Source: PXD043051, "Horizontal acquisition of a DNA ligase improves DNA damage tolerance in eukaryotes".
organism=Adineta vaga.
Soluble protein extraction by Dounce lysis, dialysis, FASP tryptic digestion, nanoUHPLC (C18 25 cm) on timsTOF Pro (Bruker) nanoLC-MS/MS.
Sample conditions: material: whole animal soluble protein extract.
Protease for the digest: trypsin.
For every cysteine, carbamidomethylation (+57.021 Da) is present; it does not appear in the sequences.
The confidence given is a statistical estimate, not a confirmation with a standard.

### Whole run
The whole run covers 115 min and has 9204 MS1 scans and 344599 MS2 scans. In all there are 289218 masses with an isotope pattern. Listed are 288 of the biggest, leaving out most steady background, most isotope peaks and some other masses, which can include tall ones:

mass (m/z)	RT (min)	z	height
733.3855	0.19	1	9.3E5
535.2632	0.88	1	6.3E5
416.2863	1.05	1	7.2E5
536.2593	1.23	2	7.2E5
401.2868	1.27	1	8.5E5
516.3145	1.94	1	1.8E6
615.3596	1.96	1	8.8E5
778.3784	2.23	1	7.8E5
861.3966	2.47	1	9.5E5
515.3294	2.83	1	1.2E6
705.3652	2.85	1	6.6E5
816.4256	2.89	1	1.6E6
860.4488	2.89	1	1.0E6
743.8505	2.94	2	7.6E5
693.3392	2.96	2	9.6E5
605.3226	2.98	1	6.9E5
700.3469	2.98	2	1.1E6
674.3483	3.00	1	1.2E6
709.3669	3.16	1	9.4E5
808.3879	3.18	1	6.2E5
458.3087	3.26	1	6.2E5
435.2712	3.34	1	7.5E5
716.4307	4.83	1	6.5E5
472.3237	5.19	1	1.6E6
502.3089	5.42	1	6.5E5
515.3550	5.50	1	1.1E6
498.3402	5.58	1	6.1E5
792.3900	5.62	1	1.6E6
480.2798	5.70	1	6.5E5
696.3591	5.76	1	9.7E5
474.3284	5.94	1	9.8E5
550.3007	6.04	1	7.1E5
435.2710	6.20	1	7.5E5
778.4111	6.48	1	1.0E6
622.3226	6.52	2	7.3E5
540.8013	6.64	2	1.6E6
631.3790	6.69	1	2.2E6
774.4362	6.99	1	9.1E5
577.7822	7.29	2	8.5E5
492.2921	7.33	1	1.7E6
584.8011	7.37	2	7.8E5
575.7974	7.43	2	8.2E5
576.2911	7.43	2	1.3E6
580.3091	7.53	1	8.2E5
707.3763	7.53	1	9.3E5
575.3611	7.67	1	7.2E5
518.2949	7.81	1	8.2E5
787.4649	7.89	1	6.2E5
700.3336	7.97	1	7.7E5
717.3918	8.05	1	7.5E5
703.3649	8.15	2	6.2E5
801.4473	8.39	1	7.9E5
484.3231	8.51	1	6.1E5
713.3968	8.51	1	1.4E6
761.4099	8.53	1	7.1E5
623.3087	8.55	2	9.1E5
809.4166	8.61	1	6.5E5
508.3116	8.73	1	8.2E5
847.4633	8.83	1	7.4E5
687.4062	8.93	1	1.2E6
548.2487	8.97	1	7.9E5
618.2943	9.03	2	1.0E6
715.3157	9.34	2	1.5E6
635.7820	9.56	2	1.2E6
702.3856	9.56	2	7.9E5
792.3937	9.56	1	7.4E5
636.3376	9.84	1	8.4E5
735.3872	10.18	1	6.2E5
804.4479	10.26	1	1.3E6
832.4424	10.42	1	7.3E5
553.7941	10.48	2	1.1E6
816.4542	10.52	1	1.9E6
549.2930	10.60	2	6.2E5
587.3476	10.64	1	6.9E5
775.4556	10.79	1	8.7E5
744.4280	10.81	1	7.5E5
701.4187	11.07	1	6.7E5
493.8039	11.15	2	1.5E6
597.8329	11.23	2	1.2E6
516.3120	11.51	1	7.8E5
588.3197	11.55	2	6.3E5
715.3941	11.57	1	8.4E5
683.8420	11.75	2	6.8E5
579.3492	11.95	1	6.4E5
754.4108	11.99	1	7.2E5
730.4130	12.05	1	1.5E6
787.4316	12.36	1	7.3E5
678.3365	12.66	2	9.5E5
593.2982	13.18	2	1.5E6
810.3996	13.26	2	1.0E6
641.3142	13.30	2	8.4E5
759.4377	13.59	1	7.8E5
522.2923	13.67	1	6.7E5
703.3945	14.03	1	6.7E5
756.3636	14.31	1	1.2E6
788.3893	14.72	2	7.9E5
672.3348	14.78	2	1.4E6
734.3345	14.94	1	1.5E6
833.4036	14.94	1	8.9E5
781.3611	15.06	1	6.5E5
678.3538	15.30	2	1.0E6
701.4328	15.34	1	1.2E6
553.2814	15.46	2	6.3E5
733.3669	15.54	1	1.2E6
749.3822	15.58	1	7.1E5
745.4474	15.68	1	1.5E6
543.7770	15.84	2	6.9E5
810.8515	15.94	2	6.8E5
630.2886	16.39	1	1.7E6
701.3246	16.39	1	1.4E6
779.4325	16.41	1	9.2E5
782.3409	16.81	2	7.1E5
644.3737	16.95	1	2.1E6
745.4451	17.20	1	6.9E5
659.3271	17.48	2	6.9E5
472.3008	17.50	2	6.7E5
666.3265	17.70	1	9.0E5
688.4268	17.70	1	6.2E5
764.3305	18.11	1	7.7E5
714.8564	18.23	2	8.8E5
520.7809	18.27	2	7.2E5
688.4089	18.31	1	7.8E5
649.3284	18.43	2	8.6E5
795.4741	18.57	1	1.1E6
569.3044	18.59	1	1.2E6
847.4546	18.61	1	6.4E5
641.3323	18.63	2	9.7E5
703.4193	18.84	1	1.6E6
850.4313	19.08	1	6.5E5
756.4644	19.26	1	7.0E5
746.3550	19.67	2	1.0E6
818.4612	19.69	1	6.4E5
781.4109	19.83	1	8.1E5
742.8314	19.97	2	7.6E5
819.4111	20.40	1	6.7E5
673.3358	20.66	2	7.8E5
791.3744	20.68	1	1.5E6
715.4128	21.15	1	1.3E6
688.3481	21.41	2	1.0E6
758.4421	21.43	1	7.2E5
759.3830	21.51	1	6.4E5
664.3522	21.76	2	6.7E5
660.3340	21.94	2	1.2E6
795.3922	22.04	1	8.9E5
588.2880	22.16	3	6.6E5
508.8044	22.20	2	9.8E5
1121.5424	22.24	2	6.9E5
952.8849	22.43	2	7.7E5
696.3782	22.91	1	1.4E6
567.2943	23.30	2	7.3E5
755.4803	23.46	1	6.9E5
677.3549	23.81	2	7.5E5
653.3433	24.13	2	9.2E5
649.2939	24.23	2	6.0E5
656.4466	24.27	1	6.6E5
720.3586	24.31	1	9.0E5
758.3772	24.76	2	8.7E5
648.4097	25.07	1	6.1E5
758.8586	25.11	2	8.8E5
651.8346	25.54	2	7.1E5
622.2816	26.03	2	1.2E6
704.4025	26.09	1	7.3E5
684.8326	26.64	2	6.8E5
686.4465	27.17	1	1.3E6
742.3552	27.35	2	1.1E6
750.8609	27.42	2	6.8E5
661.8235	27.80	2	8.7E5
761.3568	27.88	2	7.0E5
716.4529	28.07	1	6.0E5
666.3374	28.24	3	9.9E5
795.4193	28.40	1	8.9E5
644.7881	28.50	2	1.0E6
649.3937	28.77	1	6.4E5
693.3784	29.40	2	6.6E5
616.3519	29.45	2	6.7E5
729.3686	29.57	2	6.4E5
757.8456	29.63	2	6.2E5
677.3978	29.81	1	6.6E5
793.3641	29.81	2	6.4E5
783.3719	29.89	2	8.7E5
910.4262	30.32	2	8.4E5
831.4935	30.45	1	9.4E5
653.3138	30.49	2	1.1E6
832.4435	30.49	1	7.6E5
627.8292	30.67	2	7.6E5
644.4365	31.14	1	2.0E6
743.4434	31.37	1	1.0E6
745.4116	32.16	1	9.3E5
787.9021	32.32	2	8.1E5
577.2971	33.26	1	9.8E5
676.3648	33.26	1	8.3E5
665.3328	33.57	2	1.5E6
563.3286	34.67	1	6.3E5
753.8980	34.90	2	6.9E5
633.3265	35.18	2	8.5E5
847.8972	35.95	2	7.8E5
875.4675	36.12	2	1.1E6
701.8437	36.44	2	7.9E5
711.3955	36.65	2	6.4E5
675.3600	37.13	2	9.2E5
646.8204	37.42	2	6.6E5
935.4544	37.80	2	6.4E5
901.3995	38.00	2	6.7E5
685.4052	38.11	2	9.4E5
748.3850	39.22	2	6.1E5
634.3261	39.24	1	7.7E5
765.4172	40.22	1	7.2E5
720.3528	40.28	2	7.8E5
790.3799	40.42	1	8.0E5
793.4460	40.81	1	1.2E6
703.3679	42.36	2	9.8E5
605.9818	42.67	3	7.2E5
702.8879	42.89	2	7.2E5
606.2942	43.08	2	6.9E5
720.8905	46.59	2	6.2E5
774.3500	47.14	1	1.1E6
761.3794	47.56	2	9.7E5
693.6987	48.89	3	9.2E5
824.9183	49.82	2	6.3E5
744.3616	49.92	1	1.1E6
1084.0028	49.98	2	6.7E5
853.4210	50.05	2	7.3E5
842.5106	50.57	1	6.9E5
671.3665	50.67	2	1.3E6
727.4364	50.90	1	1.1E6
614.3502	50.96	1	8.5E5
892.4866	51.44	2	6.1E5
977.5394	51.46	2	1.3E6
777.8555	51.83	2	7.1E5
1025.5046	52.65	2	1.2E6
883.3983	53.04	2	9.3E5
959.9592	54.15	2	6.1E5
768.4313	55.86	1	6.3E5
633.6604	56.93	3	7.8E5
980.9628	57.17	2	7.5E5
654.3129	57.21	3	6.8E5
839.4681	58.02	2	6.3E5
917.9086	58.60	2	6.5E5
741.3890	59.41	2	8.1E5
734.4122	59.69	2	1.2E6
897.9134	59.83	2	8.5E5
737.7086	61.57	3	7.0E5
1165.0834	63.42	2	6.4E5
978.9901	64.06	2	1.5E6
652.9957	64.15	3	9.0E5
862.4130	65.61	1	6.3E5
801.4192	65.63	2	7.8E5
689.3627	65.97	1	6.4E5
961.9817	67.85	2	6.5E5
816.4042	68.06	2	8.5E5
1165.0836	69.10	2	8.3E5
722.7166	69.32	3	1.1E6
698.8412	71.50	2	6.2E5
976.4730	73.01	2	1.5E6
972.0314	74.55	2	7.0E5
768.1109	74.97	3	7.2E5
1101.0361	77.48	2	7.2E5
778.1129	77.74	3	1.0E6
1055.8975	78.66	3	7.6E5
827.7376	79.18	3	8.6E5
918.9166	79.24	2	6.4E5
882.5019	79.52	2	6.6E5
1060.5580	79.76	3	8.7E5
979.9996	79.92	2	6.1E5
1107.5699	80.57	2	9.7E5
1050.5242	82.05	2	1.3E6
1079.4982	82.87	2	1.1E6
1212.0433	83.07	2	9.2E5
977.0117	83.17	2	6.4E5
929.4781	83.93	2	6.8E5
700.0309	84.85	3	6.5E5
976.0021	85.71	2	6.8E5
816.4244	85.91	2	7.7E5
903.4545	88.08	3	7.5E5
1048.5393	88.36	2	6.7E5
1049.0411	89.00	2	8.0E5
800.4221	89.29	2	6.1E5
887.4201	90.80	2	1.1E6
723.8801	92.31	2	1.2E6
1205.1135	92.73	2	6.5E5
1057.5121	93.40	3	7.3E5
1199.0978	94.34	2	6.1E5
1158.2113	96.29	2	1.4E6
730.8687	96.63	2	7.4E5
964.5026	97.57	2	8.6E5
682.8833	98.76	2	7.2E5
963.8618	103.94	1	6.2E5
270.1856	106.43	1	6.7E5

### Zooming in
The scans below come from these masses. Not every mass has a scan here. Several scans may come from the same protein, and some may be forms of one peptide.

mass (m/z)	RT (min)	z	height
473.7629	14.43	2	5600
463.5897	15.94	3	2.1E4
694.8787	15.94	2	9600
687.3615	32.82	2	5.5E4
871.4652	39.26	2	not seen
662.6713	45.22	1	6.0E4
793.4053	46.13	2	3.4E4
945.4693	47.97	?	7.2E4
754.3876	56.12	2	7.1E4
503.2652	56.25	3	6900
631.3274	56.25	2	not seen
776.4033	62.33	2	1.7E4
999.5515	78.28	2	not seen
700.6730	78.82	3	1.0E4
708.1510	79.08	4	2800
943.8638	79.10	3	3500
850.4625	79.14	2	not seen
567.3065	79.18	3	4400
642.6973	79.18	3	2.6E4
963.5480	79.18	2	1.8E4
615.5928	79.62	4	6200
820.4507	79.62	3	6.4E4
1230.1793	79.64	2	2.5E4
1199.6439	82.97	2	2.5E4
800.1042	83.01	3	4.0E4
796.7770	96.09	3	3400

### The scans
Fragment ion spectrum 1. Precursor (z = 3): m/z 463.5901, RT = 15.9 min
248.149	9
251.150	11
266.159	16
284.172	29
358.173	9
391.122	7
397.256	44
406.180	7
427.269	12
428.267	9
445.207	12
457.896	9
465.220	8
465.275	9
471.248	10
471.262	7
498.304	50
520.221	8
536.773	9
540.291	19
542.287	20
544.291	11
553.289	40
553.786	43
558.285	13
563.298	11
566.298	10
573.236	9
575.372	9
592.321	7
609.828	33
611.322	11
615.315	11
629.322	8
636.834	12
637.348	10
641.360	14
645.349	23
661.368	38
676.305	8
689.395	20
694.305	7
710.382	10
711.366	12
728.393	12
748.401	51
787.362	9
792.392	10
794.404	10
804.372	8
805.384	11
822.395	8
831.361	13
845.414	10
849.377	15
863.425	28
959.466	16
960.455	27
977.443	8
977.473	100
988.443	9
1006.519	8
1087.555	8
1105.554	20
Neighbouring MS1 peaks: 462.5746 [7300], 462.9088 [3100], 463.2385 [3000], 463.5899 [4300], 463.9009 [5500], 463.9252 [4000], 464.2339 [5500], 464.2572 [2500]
Interpretation: VALKNDSYTLHK (high)
Peak assignments:
284.172,y2
397.256,y3
498.304,y4
661.368,y5
748.401,y6
863.425,y7
977.473,y8
1105.554,y9
609.828,y10++
645.349,y11++
641.360,b6
728.393,b7
266.159,y2-H2O
845.414,y7-H2O
959.466,y8-H2O
1087.555,y9-H2O
636.834,y11-NH3++
710.382,b7-H2O
711.366,b7-NH3
544.291,b10-H2O++
251.150,int(LH)
358.173,int(KND)
427.269,int(ALKN)
445.207,int(KNDS)

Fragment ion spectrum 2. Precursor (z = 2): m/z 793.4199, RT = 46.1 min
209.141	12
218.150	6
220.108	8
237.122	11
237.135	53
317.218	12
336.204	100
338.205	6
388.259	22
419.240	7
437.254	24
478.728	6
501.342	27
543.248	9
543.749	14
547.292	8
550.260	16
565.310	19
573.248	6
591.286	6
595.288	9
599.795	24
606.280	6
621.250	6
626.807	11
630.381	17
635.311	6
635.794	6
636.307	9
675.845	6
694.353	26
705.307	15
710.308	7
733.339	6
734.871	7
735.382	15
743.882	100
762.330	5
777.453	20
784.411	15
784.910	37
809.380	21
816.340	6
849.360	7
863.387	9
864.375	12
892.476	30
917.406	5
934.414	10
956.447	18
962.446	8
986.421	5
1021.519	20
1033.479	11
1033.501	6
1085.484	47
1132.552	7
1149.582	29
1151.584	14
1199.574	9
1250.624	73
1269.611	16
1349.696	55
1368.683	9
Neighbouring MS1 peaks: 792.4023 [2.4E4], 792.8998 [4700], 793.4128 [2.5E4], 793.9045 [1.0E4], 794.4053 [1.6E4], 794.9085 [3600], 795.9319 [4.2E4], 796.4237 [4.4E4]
Interpretation: VHVTQEDFELAVAK (high)
Peak assignments:
218.150,y2
317.218,y3
388.259,y4
501.342,y5
630.381,y6
777.453,y7
892.476,y8
1021.519,y9
1149.582,y10
1250.624,y11
1349.696,y12
743.882,y13++
237.135,b2
336.204,b3
437.254,b4
565.310,b5
694.353,b6
809.380,b7
956.447,b8
478.728,b8++
1085.484,b9
543.248,b9++
599.795,b10++
1269.611,b11
635.311,b11++
1368.683,b12
1132.552,y10-NH3
734.871,y13-H2O++
419.240,b4-H2O
547.292,b5-H2O
591.286,b10-NH3++
675.845,b12-H2O++
209.141,a2
784.411,precursor-H2O++
784.910,precursor-NH3++

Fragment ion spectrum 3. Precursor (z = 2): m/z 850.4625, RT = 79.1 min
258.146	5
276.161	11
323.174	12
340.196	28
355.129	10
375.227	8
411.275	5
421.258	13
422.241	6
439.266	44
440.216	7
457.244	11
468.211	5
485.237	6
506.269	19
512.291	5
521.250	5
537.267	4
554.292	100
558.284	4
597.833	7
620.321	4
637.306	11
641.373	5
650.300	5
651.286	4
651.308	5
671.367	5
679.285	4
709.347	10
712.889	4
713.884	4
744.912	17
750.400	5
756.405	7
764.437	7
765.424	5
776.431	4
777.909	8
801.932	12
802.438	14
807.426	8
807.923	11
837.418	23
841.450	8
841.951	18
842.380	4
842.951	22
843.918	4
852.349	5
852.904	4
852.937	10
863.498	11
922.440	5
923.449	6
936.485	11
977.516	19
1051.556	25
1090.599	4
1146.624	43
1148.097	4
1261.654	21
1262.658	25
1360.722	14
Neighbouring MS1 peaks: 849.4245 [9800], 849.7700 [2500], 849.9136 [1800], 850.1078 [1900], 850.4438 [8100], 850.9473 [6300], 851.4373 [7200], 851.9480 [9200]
Interpretation: PNKVDPLVSLMMVEK (high)
Peak assignments:
276.161,y2
375.227,y3
506.269,y4
637.306,y5
750.400,y6
837.418,y7
936.485,y8
1146.624,y10
1261.654,y11
1360.722,y12
744.912,y13++
801.932,y14++
340.196,b3
439.266,b4
554.292,b5
764.437,b7
863.498,b8
597.833,b11++
712.889,b13++
258.146,y2-H2O
323.174,b3-NH3
421.258,b4-H2O
422.241,b4-NH3
537.267,b5-NH3
411.275,a4
841.450,precursor-H2O++
841.951,precursor-NH3++
457.244,int(NKVD)
641.373,int(PLVSLM)
802.438,y14++ isotope
1262.658,y11 isotope

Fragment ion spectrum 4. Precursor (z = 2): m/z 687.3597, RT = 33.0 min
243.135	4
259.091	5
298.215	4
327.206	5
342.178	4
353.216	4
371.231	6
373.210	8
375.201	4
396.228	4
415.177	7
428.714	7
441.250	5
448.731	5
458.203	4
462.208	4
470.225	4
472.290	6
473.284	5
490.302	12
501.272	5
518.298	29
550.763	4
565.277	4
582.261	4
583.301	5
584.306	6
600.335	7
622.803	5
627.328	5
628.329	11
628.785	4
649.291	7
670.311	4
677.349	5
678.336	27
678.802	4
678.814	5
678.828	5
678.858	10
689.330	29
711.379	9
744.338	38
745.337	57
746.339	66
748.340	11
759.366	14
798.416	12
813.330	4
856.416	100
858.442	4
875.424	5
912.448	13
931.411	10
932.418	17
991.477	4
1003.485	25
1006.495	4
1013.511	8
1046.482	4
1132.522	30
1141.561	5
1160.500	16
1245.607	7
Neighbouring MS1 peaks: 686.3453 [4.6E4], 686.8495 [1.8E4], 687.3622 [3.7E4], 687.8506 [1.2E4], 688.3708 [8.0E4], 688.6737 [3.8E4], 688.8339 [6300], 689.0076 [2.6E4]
Interpretation: KIEFPAPSEEAR (high)
Peak assignments:
375.201,y3
759.366,y7
856.416,y8
428.714,y8++
1003.485,y9
1132.522,y10
1245.607,y11
371.231,b3
518.298,b4
670.311,y6-H2O
353.216,b3-H2O
501.272,b4-NH3
490.302,a4
Likely interfering peptide: VINNWPCNPEK/2 at m/z 685.83, with b3 327.206, y3 373.210, b4 441.250, b5 627.328, y6 744.338

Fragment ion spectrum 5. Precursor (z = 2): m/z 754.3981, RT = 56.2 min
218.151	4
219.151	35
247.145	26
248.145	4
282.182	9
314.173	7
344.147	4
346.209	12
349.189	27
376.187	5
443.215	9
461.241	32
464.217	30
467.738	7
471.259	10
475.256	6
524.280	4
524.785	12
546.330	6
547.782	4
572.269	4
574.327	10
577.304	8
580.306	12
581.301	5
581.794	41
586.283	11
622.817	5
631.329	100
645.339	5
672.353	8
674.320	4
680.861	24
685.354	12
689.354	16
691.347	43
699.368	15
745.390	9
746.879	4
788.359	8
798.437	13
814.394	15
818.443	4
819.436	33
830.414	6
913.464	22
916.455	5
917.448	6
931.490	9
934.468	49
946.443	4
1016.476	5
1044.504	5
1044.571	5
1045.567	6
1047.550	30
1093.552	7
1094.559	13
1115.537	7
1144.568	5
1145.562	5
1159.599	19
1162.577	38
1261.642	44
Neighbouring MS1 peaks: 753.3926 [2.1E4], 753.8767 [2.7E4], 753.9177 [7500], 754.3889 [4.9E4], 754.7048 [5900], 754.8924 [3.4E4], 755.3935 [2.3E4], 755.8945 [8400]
Interpretation: FVVDLDKNIDMAK (high)
Peak assignments:
218.151,y2
349.189,y3
464.217,y4
577.304,y5
691.347,y6
819.436,y7
934.468,y8
467.738,y8++
1047.550,y9
524.280,y9++
1162.577,y10
581.794,y10++
1261.642,y11
631.329,y11++
680.861,y12++
247.145,b2
346.209,b3
461.241,b4
574.327,b5
689.354,b6
931.490,b8
1044.571,b9
1159.599,b10
580.306,b10++
674.320,y6-NH3
916.455,y8-H2O
917.448,y8-NH3
1144.568,y10-H2O
1145.562,y10-NH3
622.817,y11-NH3++
672.353,y12-NH3++
219.151,a2
546.330,a5
745.390,precursor-H2O++
314.173,int(VVD)
344.147,int(DLD)
443.215,int(VDLD)
471.259,int(LDKN)
1045.567,b9 isotope

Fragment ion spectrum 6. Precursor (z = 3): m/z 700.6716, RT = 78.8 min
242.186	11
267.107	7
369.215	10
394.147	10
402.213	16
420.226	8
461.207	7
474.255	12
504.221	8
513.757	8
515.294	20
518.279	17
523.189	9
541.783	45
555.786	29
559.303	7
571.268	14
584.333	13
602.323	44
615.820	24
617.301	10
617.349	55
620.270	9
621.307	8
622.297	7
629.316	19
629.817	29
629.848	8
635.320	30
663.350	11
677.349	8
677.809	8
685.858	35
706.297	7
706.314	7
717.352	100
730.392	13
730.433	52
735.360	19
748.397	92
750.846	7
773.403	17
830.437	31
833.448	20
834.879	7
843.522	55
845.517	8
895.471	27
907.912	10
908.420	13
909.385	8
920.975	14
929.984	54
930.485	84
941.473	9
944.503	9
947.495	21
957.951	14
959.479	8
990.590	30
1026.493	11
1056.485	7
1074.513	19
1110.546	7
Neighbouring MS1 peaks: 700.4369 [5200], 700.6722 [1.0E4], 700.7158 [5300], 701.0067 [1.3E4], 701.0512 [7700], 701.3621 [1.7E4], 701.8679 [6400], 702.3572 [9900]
Interpretation: not identified

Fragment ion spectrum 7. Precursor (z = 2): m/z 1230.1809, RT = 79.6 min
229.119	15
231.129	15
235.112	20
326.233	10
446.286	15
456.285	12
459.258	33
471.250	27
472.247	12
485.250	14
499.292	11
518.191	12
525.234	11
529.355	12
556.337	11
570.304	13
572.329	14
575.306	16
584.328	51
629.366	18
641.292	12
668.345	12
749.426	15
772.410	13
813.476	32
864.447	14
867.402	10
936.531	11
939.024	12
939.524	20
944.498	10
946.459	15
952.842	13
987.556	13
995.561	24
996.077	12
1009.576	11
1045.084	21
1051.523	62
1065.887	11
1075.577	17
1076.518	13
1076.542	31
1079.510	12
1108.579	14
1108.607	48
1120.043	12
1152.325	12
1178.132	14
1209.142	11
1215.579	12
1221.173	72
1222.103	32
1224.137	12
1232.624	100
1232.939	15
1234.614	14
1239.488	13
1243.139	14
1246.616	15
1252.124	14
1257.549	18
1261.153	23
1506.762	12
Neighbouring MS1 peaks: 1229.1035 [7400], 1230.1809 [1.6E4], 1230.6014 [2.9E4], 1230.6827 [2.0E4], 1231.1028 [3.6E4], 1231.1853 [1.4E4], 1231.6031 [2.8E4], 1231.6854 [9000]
Interpretation: EVIELPVKHPELFDALGISQPK (fairly high)
Peak assignments:
459.258,y4
572.329,y5
629.366,y6
813.476,y8
1075.577,y10
229.119,b2
471.250,b4
584.328,b5
944.498,b17++
1108.607,b20++
556.337,a5
1221.173,precursor-H2O++

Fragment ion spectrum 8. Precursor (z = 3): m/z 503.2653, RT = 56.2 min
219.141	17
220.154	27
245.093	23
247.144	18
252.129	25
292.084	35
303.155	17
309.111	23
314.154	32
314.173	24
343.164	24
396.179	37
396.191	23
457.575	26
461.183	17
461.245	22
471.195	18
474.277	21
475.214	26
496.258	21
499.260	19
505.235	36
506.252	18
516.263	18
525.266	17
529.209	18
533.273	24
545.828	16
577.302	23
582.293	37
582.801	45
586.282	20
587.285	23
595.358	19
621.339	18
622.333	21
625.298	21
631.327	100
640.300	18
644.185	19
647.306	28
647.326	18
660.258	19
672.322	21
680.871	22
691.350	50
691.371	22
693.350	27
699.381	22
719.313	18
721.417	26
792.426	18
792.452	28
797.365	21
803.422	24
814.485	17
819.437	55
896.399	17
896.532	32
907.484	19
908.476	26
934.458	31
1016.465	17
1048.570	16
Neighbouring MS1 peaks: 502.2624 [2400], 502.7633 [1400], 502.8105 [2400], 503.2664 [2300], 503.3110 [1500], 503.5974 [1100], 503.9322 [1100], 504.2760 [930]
Same neutral mass as scan 5, in a different charge state and at about the same time. Shared peaks include scan 5's b2, b4, y5, y6, y7, y8, y11++ and y12++.
Interpretation: FVVDLDKNIDMAK (high)
Peak assignments:
577.302,y5
691.350,y6
819.437,y7
934.458,y8
631.327,y11++
680.871,y12++
247.144,b2
461.245,b4
622.333,y11-H2O++
314.173,int(VVD)
343.164,int(NID)

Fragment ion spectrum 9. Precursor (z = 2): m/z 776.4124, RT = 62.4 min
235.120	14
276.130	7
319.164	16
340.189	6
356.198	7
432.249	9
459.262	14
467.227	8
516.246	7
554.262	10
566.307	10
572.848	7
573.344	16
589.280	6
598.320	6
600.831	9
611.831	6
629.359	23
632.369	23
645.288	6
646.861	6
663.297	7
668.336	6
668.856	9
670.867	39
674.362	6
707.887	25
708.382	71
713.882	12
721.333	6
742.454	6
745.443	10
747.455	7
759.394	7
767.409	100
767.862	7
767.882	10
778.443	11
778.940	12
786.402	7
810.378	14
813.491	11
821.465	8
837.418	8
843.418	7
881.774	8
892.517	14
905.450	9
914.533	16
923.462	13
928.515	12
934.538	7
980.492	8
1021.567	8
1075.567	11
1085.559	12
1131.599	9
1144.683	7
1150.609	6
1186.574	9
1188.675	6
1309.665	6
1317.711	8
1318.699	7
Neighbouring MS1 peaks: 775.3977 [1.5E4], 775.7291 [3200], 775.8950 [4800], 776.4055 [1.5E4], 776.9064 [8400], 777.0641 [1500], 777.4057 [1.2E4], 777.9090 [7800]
Compared with scan 7, this peptide measures about 907.54 Da lighter. Shared peaks include that scan's y4, y6, y8 and y10.
Interpretation: HPELFDALGISQPK (high)
Peak assignments:
459.262,y4
629.359,y6
742.454,y7
813.491,y8
928.515,y9
1075.567,y10
1188.675,y11
1317.711,y12
707.887,y13++
235.120,b2
810.378,b7
923.462,b8
980.492,b9
721.333,b6-H2O
905.450,b8-H2O
767.409,precursor-H2O++
340.189,int(PEL)

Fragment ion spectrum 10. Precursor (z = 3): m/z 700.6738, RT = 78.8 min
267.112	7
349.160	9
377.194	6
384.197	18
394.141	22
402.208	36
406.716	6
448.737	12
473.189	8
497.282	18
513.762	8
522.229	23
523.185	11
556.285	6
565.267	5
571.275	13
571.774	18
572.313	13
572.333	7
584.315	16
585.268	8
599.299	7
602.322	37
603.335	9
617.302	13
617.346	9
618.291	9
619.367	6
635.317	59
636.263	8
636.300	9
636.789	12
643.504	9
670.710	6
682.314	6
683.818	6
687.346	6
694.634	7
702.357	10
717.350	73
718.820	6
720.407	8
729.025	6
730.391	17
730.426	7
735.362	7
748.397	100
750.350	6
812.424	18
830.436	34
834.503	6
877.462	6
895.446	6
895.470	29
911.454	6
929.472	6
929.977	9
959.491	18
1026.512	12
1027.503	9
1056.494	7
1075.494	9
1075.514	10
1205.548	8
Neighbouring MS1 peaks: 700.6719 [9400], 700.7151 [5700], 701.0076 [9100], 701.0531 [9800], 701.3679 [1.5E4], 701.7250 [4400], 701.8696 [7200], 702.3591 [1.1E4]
Interpretation: EHAPSIIFMDEIDSIGST[Dehydrated]R (low); EHAPSIIFMDEIDSIGS[Dehydrated]TR (very low)
Peak assignments, assuming the first:
402.208,y4
602.322,y6
717.350,y7
830.436,y8
959.491,y9
1205.548,y11
267.112,b2
522.229,b5
635.317,b6
748.397,b7
895.470,b8
1026.512,b9
513.762,b9++
571.275,b10++
384.197,y4-H2O
497.282,y5-H2O
584.315,y6-H2O
812.424,y8-H2O
406.716,y8-H2O++
1056.494,y10-H2O
617.302,b6-H2O
730.391,b7-H2O
877.462,b8-H2O
720.407,a7
394.141,int(FMD)
473.189,int(DEID)
523.185,int(FMDE)

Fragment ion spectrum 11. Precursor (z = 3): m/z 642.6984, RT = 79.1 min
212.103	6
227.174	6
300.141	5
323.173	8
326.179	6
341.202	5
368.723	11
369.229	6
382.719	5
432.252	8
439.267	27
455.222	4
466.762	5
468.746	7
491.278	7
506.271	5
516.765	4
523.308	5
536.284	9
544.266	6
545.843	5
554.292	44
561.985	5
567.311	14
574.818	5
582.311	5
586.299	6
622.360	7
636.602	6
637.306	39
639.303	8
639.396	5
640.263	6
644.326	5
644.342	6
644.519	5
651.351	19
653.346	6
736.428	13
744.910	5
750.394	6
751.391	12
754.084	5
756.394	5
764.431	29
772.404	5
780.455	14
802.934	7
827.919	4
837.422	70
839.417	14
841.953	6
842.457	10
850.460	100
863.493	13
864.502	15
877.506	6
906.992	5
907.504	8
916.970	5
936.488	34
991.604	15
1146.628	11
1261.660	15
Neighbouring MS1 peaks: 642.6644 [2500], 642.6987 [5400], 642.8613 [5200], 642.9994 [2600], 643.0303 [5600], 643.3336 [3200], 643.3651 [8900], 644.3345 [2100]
Compared with scan 3, the neutral mass is about 226.16 Da heavier. The peaks in common include scan 3's y4, y5, y6, y7, y8, y10, y11 and y13++. Shifted by that mass: that scan's b5 to 780.455 (b7 here).
Interpretation: ILPNKVDPLVSLMMVEK (high)
Peak assignments:
506.271,y4
637.306,y5
750.394,y6
837.422,y7
936.488,y8
468.746,y8++
1146.628,y10
1261.660,y11
744.910,y13++
850.460,y15++
567.311,y15+++
906.992,y16++
227.174,b2
780.455,b7
877.506,b8
439.267,b8++
841.953,y15-NH3++
212.103,int(PN)
554.292,int(PNKVD)
842.457,y15-NH3++ isotope

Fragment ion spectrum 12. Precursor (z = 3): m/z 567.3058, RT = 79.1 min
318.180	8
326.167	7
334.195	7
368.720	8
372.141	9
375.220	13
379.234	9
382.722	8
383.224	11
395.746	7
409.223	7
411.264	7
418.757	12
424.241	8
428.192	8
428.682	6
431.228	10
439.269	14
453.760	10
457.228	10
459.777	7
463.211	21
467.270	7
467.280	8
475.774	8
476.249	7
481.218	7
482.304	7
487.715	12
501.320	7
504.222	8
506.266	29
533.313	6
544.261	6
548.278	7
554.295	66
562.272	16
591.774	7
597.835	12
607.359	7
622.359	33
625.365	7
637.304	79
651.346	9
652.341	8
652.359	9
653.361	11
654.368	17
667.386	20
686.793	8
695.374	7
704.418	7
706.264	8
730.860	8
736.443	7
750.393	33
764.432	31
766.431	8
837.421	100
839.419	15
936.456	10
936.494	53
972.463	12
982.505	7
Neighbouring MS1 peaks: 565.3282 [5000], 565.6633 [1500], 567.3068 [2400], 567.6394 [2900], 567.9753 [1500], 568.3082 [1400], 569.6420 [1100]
The same neutral mass as scan 3, at another charge and at about the same time. Shared peaks include scan 3's b7, b11++, y3, y4, y5, y6, y7 and y8.
Interpretation: PNKVDPLVSLMMVEK (high)
Peak assignments:
375.220,y3
506.266,y4
637.304,y5
750.393,y6
837.421,y7
936.494,y8
439.269,b4
554.295,b5
651.346,b6
764.432,b7
382.722,b7++
475.774,b9++
597.835,b11++
736.443,a7

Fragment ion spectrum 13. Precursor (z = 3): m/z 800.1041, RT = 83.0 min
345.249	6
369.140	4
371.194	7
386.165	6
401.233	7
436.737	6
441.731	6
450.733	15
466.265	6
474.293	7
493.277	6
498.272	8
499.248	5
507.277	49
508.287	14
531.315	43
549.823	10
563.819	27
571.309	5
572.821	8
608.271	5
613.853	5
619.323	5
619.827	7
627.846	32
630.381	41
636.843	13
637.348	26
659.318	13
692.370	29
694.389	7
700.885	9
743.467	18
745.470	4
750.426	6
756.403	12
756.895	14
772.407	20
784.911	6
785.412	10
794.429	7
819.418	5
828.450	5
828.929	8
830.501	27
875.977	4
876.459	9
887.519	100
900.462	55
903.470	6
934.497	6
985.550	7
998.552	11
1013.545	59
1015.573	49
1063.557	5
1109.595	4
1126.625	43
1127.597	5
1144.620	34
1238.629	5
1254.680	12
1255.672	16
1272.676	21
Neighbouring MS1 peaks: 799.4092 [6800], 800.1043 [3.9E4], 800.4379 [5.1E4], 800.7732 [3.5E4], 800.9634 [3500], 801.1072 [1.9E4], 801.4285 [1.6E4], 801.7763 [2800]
Interpretation: MLREELQLLQEQGSLVGEVVK (high)
Peak assignments:
345.249,y3
474.293,y4
531.315,y5
630.381,y6
743.467,y7
830.501,y8
887.519,y9
1015.573,y10
508.287,y10++
1144.620,y11
572.821,y11++
1272.676,y12
636.843,y12++
401.233,b3
659.318,b5
772.407,b6
900.462,b7
450.733,b7++
1013.545,b8
507.277,b8++
1126.625,b9
563.819,b9++
1254.680,b10
627.846,b10++
692.370,b11++
756.403,b12++
784.911,b13++
934.497,b16++
998.552,y10-NH3
1127.597,y11-NH3
1255.672,y12-NH3
441.731,b7-H2O++
498.272,b8-H2O++
1109.595,b9-NH3
619.323,b10-NH3++
819.418,b14-H2O++
876.459,b15-NH3++
985.550,a8
794.429,precursor-NH3+++
371.194,int(ELQ)
386.165,int(QEQ)
499.248,int(LQEQ)
619.827,b10-NH3++ isotope
785.412,b13++ isotope

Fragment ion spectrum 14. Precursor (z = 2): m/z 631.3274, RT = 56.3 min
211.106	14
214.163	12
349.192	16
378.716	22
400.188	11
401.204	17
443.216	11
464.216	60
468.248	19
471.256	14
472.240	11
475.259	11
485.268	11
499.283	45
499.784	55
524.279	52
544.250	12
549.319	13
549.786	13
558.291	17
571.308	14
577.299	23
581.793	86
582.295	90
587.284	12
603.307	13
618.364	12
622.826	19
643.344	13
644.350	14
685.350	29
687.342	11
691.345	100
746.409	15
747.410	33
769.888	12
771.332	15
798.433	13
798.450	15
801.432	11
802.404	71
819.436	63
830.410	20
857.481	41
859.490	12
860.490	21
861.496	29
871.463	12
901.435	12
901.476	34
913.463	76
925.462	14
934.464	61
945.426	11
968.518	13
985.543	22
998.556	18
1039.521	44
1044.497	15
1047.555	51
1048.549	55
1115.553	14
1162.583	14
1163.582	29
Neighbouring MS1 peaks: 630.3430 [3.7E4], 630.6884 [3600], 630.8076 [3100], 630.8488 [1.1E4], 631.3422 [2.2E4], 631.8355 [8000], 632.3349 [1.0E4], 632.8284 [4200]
Relative to scan 8, this peptide measures about 246.13 Da lighter. Shared peaks include scan 8's y5, y6, y7 and y8.
Interpretation: VDLDKNIDMAK (high)
Peak assignments:
349.192,y3
464.216,y4
577.299,y5
691.345,y6
819.436,y7
934.464,y8
1047.555,y9
524.279,y9++
1162.583,y10
581.793,y10++
443.216,b4
571.308,b5
685.350,b6
798.433,b7
913.463,b8
1044.497,b9
1115.553,b10
801.432,y7-H2O
802.404,y7-NH3
471.256,int(LDKN)
472.240,int(DLDK)
582.295,y10++ isotope

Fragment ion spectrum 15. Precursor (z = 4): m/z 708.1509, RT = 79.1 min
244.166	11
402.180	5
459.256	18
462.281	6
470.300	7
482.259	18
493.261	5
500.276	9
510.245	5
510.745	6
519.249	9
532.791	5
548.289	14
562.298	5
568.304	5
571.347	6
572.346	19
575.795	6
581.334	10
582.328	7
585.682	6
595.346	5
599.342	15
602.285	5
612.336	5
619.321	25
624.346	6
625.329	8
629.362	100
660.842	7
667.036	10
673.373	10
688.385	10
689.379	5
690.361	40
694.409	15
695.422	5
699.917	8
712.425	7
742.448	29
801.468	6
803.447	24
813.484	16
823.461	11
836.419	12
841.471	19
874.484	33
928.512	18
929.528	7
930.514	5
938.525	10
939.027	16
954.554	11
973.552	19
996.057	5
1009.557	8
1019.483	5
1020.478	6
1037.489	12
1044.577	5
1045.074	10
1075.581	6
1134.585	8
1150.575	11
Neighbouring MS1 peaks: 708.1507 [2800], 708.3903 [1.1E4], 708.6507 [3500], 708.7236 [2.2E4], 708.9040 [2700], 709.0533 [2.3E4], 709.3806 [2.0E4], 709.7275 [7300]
Against scan 7, the neutral mass is about 370.23 Da heavier. The peaks in common include that scan's y4, y6, y8 and y10. Moved by the same mass: scan 7's b2 to 599.342 (b5 here), b4 to 841.471 (b7 here), b5 to 954.554 (b8 here).
Interpretation: EIKEVIELPVKHPELFDALGISQPK (high)
Peak assignments:
244.166,y2
459.256,y4
572.346,y5
629.362,y6
742.448,y7
813.484,y8
928.512,y9
1075.581,y10
938.525,y17++
500.276,b4
599.342,b5
712.425,b6
841.471,b7
954.554,b8
585.682,b15+++
1044.577,b18++
612.336,y6-NH3
482.259,b4-H2O
581.334,b5-H2O
694.409,b6-H2O
823.461,b7-H2O
571.347,a5
462.281,int(PVKH)
470.300,int(IKEV)
602.285,int(PELFD)
939.027,y17++ isotope
1045.074,b18++ isotope

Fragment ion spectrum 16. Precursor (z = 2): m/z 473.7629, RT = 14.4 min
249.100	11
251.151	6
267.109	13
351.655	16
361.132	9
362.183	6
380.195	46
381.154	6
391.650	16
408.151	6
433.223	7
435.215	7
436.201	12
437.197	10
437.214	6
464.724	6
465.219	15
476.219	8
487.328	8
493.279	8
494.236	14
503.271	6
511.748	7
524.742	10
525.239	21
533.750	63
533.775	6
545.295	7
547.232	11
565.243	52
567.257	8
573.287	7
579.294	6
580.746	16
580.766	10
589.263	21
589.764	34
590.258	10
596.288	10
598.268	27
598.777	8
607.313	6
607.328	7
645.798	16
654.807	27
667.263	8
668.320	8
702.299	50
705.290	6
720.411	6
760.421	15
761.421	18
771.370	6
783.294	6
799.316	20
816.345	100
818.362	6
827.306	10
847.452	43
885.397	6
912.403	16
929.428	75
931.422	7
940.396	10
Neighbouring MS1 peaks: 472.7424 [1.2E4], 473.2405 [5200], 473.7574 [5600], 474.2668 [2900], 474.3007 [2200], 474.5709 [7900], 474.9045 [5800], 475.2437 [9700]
Interpretation: VSGSELVQK (medium)
Peak assignments:
487.328,y4
760.421,y7
847.452,y8
573.287,b6
545.295,a6

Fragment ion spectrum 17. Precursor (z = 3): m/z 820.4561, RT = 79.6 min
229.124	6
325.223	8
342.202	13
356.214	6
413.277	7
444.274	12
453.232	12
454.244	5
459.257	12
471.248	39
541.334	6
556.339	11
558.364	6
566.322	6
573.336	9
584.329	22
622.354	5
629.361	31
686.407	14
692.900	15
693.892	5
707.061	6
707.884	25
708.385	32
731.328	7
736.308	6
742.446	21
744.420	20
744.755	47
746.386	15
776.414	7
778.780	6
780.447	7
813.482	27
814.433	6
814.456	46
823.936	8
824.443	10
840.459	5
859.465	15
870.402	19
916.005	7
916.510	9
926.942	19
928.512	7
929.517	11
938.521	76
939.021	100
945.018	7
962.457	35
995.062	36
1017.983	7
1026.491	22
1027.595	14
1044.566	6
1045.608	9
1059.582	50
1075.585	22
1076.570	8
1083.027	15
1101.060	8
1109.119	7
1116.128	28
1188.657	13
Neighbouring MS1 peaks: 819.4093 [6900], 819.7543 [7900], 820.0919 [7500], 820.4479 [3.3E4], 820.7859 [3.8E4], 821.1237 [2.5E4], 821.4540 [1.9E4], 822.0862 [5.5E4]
Same neutral mass as scan 7, in a different charge state and at about the same time. The peaks in common include scan 7's b4, b5, y4, y6, y8 and y10.
Interpretation: EVIELPVKHPELFDALGISQPK (high)
Peak assignments:
459.257,y4
629.361,y6
742.446,y7
813.482,y8
928.512,y9
1075.585,y10
1188.657,y11
707.884,y13++
776.414,y14++
840.459,y15++
938.521,y17++
995.062,y18++
1059.582,y19++
1116.128,y20++
744.420,y20+++
342.202,b3
471.248,b4
584.329,b5
780.447,b7
1045.608,b9
692.900,b12++
823.936,b14++
859.465,b15++
916.005,b16++
1044.566,b19++
929.517,y17-H2O++
453.232,b4-H2O
566.322,b5-H2O
1027.595,b9-H2O
814.456,precursor-H2O+++
325.223,int(PVK)
708.385,y13++ isotope
744.755,y20+++ isotope
824.443,b14++ isotope
916.510,b16++ isotope
939.021,y17++ isotope

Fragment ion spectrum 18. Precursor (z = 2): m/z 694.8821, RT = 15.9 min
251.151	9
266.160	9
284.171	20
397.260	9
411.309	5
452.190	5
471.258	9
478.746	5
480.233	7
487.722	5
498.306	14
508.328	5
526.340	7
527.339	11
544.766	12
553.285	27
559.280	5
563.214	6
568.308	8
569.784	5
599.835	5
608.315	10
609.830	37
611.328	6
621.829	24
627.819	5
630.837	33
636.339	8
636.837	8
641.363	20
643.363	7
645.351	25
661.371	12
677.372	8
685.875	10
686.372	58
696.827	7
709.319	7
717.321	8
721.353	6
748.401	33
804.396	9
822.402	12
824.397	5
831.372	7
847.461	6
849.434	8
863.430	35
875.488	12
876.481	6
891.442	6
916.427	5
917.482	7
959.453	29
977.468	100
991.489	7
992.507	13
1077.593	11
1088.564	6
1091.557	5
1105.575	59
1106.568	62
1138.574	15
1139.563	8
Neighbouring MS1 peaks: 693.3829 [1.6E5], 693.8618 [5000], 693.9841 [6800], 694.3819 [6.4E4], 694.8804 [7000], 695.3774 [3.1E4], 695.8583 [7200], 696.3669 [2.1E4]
The same neutral mass as scan 1, in a different charge state and at about the same time. The peaks in common include scan 1's y3, y4, y5, y6, y7, y8, y10++ and y11++.
Interpretation: VALKNDSYTLHK (high)
Peak assignments:
284.171,y2
397.260,y3
498.306,y4
661.371,y5
748.401,y6
863.430,y7
977.468,y8
553.285,y9++
609.830,y10++
645.351,y11++
526.340,b5
641.363,b6
891.442,b8
992.507,b9
1105.575,b10
621.829,b11++
266.160,y2-H2O
643.363,y5-H2O
959.453,y8-H2O
480.233,y8-H2O++
544.766,y9-NH3++
636.339,y11-H2O++
636.837,y11-NH3++
508.328,b5-H2O
1088.564,b10-NH3
1077.593,a10
685.875,precursor-H2O++
686.372,precursor-NH3++
251.151,int(LH)
471.258,int(LKND)

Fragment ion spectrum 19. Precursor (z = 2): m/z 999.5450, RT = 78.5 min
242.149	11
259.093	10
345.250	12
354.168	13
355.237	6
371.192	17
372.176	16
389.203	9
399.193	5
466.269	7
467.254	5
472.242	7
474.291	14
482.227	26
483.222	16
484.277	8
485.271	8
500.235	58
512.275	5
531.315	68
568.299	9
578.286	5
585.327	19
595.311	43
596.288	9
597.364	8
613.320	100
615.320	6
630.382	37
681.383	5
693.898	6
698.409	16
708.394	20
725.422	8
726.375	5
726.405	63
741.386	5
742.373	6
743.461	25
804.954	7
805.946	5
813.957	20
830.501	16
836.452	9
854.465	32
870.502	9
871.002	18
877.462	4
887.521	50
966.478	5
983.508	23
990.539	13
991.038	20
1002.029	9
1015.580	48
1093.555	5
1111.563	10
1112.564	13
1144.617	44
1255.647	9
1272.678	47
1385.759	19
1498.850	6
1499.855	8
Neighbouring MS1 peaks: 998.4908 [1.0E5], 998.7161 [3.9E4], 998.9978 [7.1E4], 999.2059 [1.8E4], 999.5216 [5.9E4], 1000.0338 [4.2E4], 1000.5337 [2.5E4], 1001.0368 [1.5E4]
Relative to scan 13, this peptide measures about 400.22 Da lighter. The peaks in common include that scan's y5, y6, y7, y8, y9, y10, y11 and y12. Shifted by that mass: that scan's b7 to 500.235 (b4 here), b8 to 613.320 (b5 here), b9 to 726.405 (b6 here), b10 to 854.465 (b7 here).
Interpretation: EELQLLQEQGSLVGEVVK (high)
Peak assignments:
345.250,y3
474.291,y4
531.315,y5
630.382,y6
743.461,y7
830.501,y8
887.521,y9
1015.580,y10
1144.617,y11
1272.678,y12
1385.759,y13
1498.850,y14
813.957,y15++
870.502,y16++
259.093,b2
372.176,b3
500.235,b4
613.320,b5
726.405,b6
854.465,b7
983.508,b8
1111.563,b9
1255.647,y12-NH3
804.954,y15-H2O++
354.168,b3-H2O
482.227,b4-H2O
595.311,b5-H2O
596.288,b5-NH3
708.394,b6-H2O
836.452,b7-H2O
966.478,b8-NH3
1093.555,b9-H2O
472.242,a4
585.327,a5
698.409,a6
990.539,precursor-H2O++
991.038,precursor-NH3++
242.149,int(LQ)
355.237,int(LQL)
371.192,int(ELQ)
484.277,int(ELQL)
1112.564,b9 isotope
1499.855,y14 isotope

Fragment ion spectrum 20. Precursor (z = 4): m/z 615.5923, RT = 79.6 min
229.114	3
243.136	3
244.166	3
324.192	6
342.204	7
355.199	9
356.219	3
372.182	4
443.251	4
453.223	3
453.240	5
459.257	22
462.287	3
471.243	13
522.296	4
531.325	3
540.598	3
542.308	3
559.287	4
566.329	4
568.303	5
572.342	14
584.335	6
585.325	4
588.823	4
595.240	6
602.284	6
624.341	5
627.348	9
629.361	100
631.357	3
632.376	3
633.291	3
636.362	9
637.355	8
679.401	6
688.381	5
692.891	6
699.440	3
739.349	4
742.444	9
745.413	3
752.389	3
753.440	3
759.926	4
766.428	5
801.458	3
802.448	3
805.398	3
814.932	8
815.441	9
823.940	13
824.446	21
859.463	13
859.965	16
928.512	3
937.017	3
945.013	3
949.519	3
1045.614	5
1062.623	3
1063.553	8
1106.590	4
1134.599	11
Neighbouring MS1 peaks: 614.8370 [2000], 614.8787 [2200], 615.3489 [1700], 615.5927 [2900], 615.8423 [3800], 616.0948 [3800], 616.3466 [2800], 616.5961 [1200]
The same neutral mass as scan 17, at another charge and at about the same time. Recurring here: scan 17's b9, b12++, b14++, b15++, y4, y6, y7 and y9.
Interpretation: EVIELPVKHPELFDALGISQPK (high)
Peak assignments:
244.166,y2
459.257,y4
572.342,y5
629.361,y6
742.444,y7
928.512,y9
229.114,b2
342.204,b3
471.243,b4
584.335,b5
1045.614,b9
636.362,b11++
692.891,b12++
766.428,b13++
823.940,b14++
859.463,b15++
355.199,y3-NH3
324.192,b3-H2O
453.240,b4-H2O
566.329,b5-H2O
627.348,b11-H2O++
814.932,b14-H2O++
815.441,b14-NH3++
443.251,a4
243.136,int(IE)
356.219,int(IEL)
462.287,int(PVKH)
602.284,int(PELFD)
688.381,int(PVKHPE)
824.446,b14++ isotope
859.965,b15++ isotope

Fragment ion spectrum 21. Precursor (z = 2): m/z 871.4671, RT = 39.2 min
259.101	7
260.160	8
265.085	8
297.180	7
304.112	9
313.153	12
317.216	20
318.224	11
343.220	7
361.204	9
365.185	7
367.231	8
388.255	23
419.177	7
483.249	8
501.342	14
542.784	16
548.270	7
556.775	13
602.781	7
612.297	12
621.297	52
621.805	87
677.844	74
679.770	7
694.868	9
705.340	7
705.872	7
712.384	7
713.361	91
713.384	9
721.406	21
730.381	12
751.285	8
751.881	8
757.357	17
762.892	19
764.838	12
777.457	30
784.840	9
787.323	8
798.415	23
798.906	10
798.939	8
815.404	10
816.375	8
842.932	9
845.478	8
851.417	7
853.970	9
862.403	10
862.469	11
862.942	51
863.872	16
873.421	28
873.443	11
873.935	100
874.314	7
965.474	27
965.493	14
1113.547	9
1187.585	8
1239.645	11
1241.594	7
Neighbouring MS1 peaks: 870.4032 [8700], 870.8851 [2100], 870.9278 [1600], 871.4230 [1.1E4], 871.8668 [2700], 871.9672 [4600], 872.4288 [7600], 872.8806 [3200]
Relative to scan 2, this peptide measures about 156.09 Da heavier. The peaks in common include that scan's y3, y4, y5 and y7. Shifted by that mass, divided by the ion's charge: scan 2's b5 to 721.406 (b6 here), b7 to 965.474 (b8 here), b8++ to 556.775 (b9++ here), b9 to 1241.594 (b10 here), b9++ to 621.297 (b10++ here).
Interpretation: RVHVTQEDFELAVAK (high)
Peak assignments:
317.216,y3
388.255,y4
501.342,y5
777.457,y7
721.406,b6
965.474,b8
483.249,b8++
556.775,b9++
1241.594,b10
621.297,b10++
677.844,b11++
713.361,b12++
762.892,b13++
798.415,b14++
548.270,b9-NH3++
612.297,b10-H2O++
862.469,precursor-H2O++
862.942,precursor-NH3++

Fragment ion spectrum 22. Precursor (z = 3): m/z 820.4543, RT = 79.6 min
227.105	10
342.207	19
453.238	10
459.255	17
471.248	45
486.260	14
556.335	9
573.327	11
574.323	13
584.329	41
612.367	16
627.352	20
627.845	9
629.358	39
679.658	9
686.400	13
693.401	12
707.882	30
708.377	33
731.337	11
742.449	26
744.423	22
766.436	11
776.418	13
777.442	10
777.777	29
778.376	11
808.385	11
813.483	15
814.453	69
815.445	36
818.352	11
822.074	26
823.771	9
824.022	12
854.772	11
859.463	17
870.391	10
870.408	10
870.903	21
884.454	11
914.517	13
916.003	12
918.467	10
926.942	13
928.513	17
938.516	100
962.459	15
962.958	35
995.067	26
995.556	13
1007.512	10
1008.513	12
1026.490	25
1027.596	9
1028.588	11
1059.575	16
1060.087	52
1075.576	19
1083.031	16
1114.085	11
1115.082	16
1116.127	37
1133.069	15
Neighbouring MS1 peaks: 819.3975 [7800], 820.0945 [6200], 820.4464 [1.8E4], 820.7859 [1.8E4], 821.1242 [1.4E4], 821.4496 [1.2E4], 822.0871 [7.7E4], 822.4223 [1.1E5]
Same neutral mass as scan 20, at another charge and at about the same time. Recurring here: scan 20's b4, b5, b13++, b15++, y4, y6, y7 and y9.
Interpretation: EVIELPVKHPELFDALGISQPK (high)
Peak assignments:
459.255,y4
629.358,y6
742.449,y7
813.483,y8
928.513,y9
1075.576,y10
707.882,y13++
776.418,y14++
938.516,y17++
995.067,y18++
1059.575,y19++
1116.127,y20++
744.423,y20+++
777.442,y21+++
342.207,b3
471.248,b4
584.329,b5
766.436,b13++
859.463,b15++
916.003,b16++
453.238,b4-H2O
1027.596,b9-H2O
1028.588,b9-NH3
627.352,b11-H2O++
627.845,b11-NH3++
815.445,b14-NH3++
556.335,a5
814.453,precursor-H2O+++

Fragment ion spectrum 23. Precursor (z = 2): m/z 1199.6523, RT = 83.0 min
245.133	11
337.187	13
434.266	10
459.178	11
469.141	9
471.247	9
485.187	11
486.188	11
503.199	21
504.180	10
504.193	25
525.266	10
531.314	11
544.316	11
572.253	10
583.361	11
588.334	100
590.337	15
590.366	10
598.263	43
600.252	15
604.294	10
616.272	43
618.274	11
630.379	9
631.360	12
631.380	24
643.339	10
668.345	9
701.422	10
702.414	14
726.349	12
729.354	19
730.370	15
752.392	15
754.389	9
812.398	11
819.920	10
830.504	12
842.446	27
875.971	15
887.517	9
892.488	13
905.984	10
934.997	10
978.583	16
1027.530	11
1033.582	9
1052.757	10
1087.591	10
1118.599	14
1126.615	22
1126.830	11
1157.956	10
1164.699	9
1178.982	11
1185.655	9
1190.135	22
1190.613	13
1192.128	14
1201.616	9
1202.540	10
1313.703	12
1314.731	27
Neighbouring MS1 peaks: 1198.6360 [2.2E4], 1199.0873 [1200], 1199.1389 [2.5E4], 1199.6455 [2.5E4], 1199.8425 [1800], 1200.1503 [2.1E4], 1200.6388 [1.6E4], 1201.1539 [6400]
The same neutral mass as scan 13, in a different charge state and at about the same time. The peaks in common include that scan's b9, y5, y6, y8 and y9.
Interpretation: MLREELQLLQEQGSLVGEVVK (fairly high)
Peak assignments:
531.314,y5
630.379,y6
830.504,y8
887.517,y9
245.133,b2
1126.615,b9
1027.530,b18++
754.389,b6-H2O
819.920,b14-NH3++
875.971,b15-H2O++

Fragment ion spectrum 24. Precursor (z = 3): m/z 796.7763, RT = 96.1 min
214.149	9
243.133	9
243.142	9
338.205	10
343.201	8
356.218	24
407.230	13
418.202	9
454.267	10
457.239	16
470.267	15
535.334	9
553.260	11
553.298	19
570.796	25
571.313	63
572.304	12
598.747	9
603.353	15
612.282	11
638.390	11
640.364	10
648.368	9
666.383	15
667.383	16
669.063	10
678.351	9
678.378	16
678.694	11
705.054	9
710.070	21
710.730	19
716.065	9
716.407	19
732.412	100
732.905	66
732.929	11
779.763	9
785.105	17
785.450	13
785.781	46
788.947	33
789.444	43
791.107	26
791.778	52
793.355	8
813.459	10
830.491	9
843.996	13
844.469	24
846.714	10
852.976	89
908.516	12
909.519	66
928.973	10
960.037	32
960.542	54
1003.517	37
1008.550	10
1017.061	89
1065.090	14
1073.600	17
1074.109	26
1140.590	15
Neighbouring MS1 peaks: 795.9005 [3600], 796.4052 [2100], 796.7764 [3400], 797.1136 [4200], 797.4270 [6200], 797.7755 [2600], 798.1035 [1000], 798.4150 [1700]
Interpretation: EILNTIQLPLLHPDLFGDLAR (fairly high)
Peak assignments:
678.351,y6
1003.517,y9
1140.590,y10
570.796,y10++
732.412,y13++
788.947,y14++
852.976,y15++
909.519,y16++
960.037,y17++
1017.061,y18++
678.378,y18+++
1073.600,y19++
243.133,b2
356.218,b3
470.267,b4
571.313,b5
457.239,y4-NH3
844.469,y15-NH3++
1008.550,y18-NH3++
1065.090,y19-NH3++
338.205,b3-H2O
553.298,b5-H2O
666.383,b6-H2O
908.516,b8-NH3
732.929,b13-H2O++
791.107,precursor-NH3+++
789.444,y14++ isotope
960.542,y17++ isotope
1074.109,y19++ isotope

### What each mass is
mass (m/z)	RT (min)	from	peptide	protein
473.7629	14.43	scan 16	VSGSELVQK (uncertain)	26S proteasome regulatory subunit 8 (A0A815NLG1), if the peptide is right
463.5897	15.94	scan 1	VALKNDSYTLHK	26S proteasome regulatory subunit 8 (A0A815NLG1)
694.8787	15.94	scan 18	VALKNDSYTLHK	26S proteasome regulatory subunit 8 (A0A815NLG1)
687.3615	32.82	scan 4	KIEFPAPSEEAR	26S proteasome regulatory subunit 8 (A0A815NLG1)
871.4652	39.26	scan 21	RVHVTQEDFELAVAK	26S proteasome regulatory subunit 8 (A0A815NLG1)
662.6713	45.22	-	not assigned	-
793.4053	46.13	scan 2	VHVTQEDFELAVAK	26S proteasome regulatory subunit 8 (A0A815NLG1)
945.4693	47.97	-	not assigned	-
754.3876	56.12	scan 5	FVVDLDKNIDMAK	26S proteasome regulatory subunit 8 (A0A815NLG1)
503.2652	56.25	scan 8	FVVDLDKNIDMAK	26S proteasome regulatory subunit 8 (A0A815NLG1)
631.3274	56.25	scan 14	VDLDKNIDMAK	26S proteasome regulatory subunit 8 (A0A815NLG1)
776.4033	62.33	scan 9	HPELFDALGISQPK	26S proteasome regulatory subunit 8 (A0A815NLG1)
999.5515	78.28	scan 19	EELQLLQEQGSLVGEVVK	26S proteasome regulatory subunit 8 (A0A815NLG1)
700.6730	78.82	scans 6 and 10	EHAPSIIFMDEIDSIGST[Dehydrated]R (site uncertain)	26S proteasome regulatory subunit 8 (A0A815NLG1)
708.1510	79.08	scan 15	EIKEVIELPVKHPELFDALGISQPK	26S proteasome regulatory subunit 8 (A0A815NLG1)
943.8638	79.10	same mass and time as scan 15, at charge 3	EIKEVIELPVKHPELFDALGISQPK	26S proteasome regulatory subunit 8 (A0A815NLG1)
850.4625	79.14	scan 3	PNKVDPLVSLMMVEK	26S proteasome regulatory subunit 8 (A0A815NLG1)
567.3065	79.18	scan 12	PNKVDPLVSLMMVEK	26S proteasome regulatory subunit 8 (A0A815NLG1)
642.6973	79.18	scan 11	ILPNKVDPLVSLMMVEK	26S proteasome regulatory subunit 8 (A0A815NLG1)
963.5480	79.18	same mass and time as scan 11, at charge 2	ILPNKVDPLVSLMMVEK	26S proteasome regulatory subunit 8 (A0A815NLG1)
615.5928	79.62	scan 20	EVIELPVKHPELFDALGISQPK	26S proteasome regulatory subunit 8 (A0A815NLG1)
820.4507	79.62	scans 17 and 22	EVIELPVKHPELFDALGISQPK	26S proteasome regulatory subunit 8 (A0A815NLG1)
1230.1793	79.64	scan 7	EVIELPVKHPELFDALGISQPK	26S proteasome regulatory subunit 8 (A0A815NLG1)
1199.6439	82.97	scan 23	MLREELQLLQEQGSLVGEVVK	26S proteasome regulatory subunit 8 (A0A815NLG1)
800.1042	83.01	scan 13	MLREELQLLQEQGSLVGEVVK	26S proteasome regulatory subunit 8 (A0A815NLG1)
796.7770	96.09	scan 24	EILNTIQLPLLHPDLFGDLAR	26S proteasome regulatory subunit 8 (A0A815NLG1)

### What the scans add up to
- Scans 1, 2, 3, 4, 5, 7, 8, 9, 10, 11, 12, 13, 14, 15, 17, 18, 19, 20, 21, 22, 23 and 24: 15 peptides of 26S proteasome regulatory subunit 8 (EDS130_LOCUS38375, A0A815NLG1, Adineta ricciae). These scans cover residues 1035-1055, 1072-1084, 1091-1119, 1137-1161, 1217-1235, 1291-1302, 1352-1366 and 1748-1768 of its 3095 residues. Scan 16 may belong here too.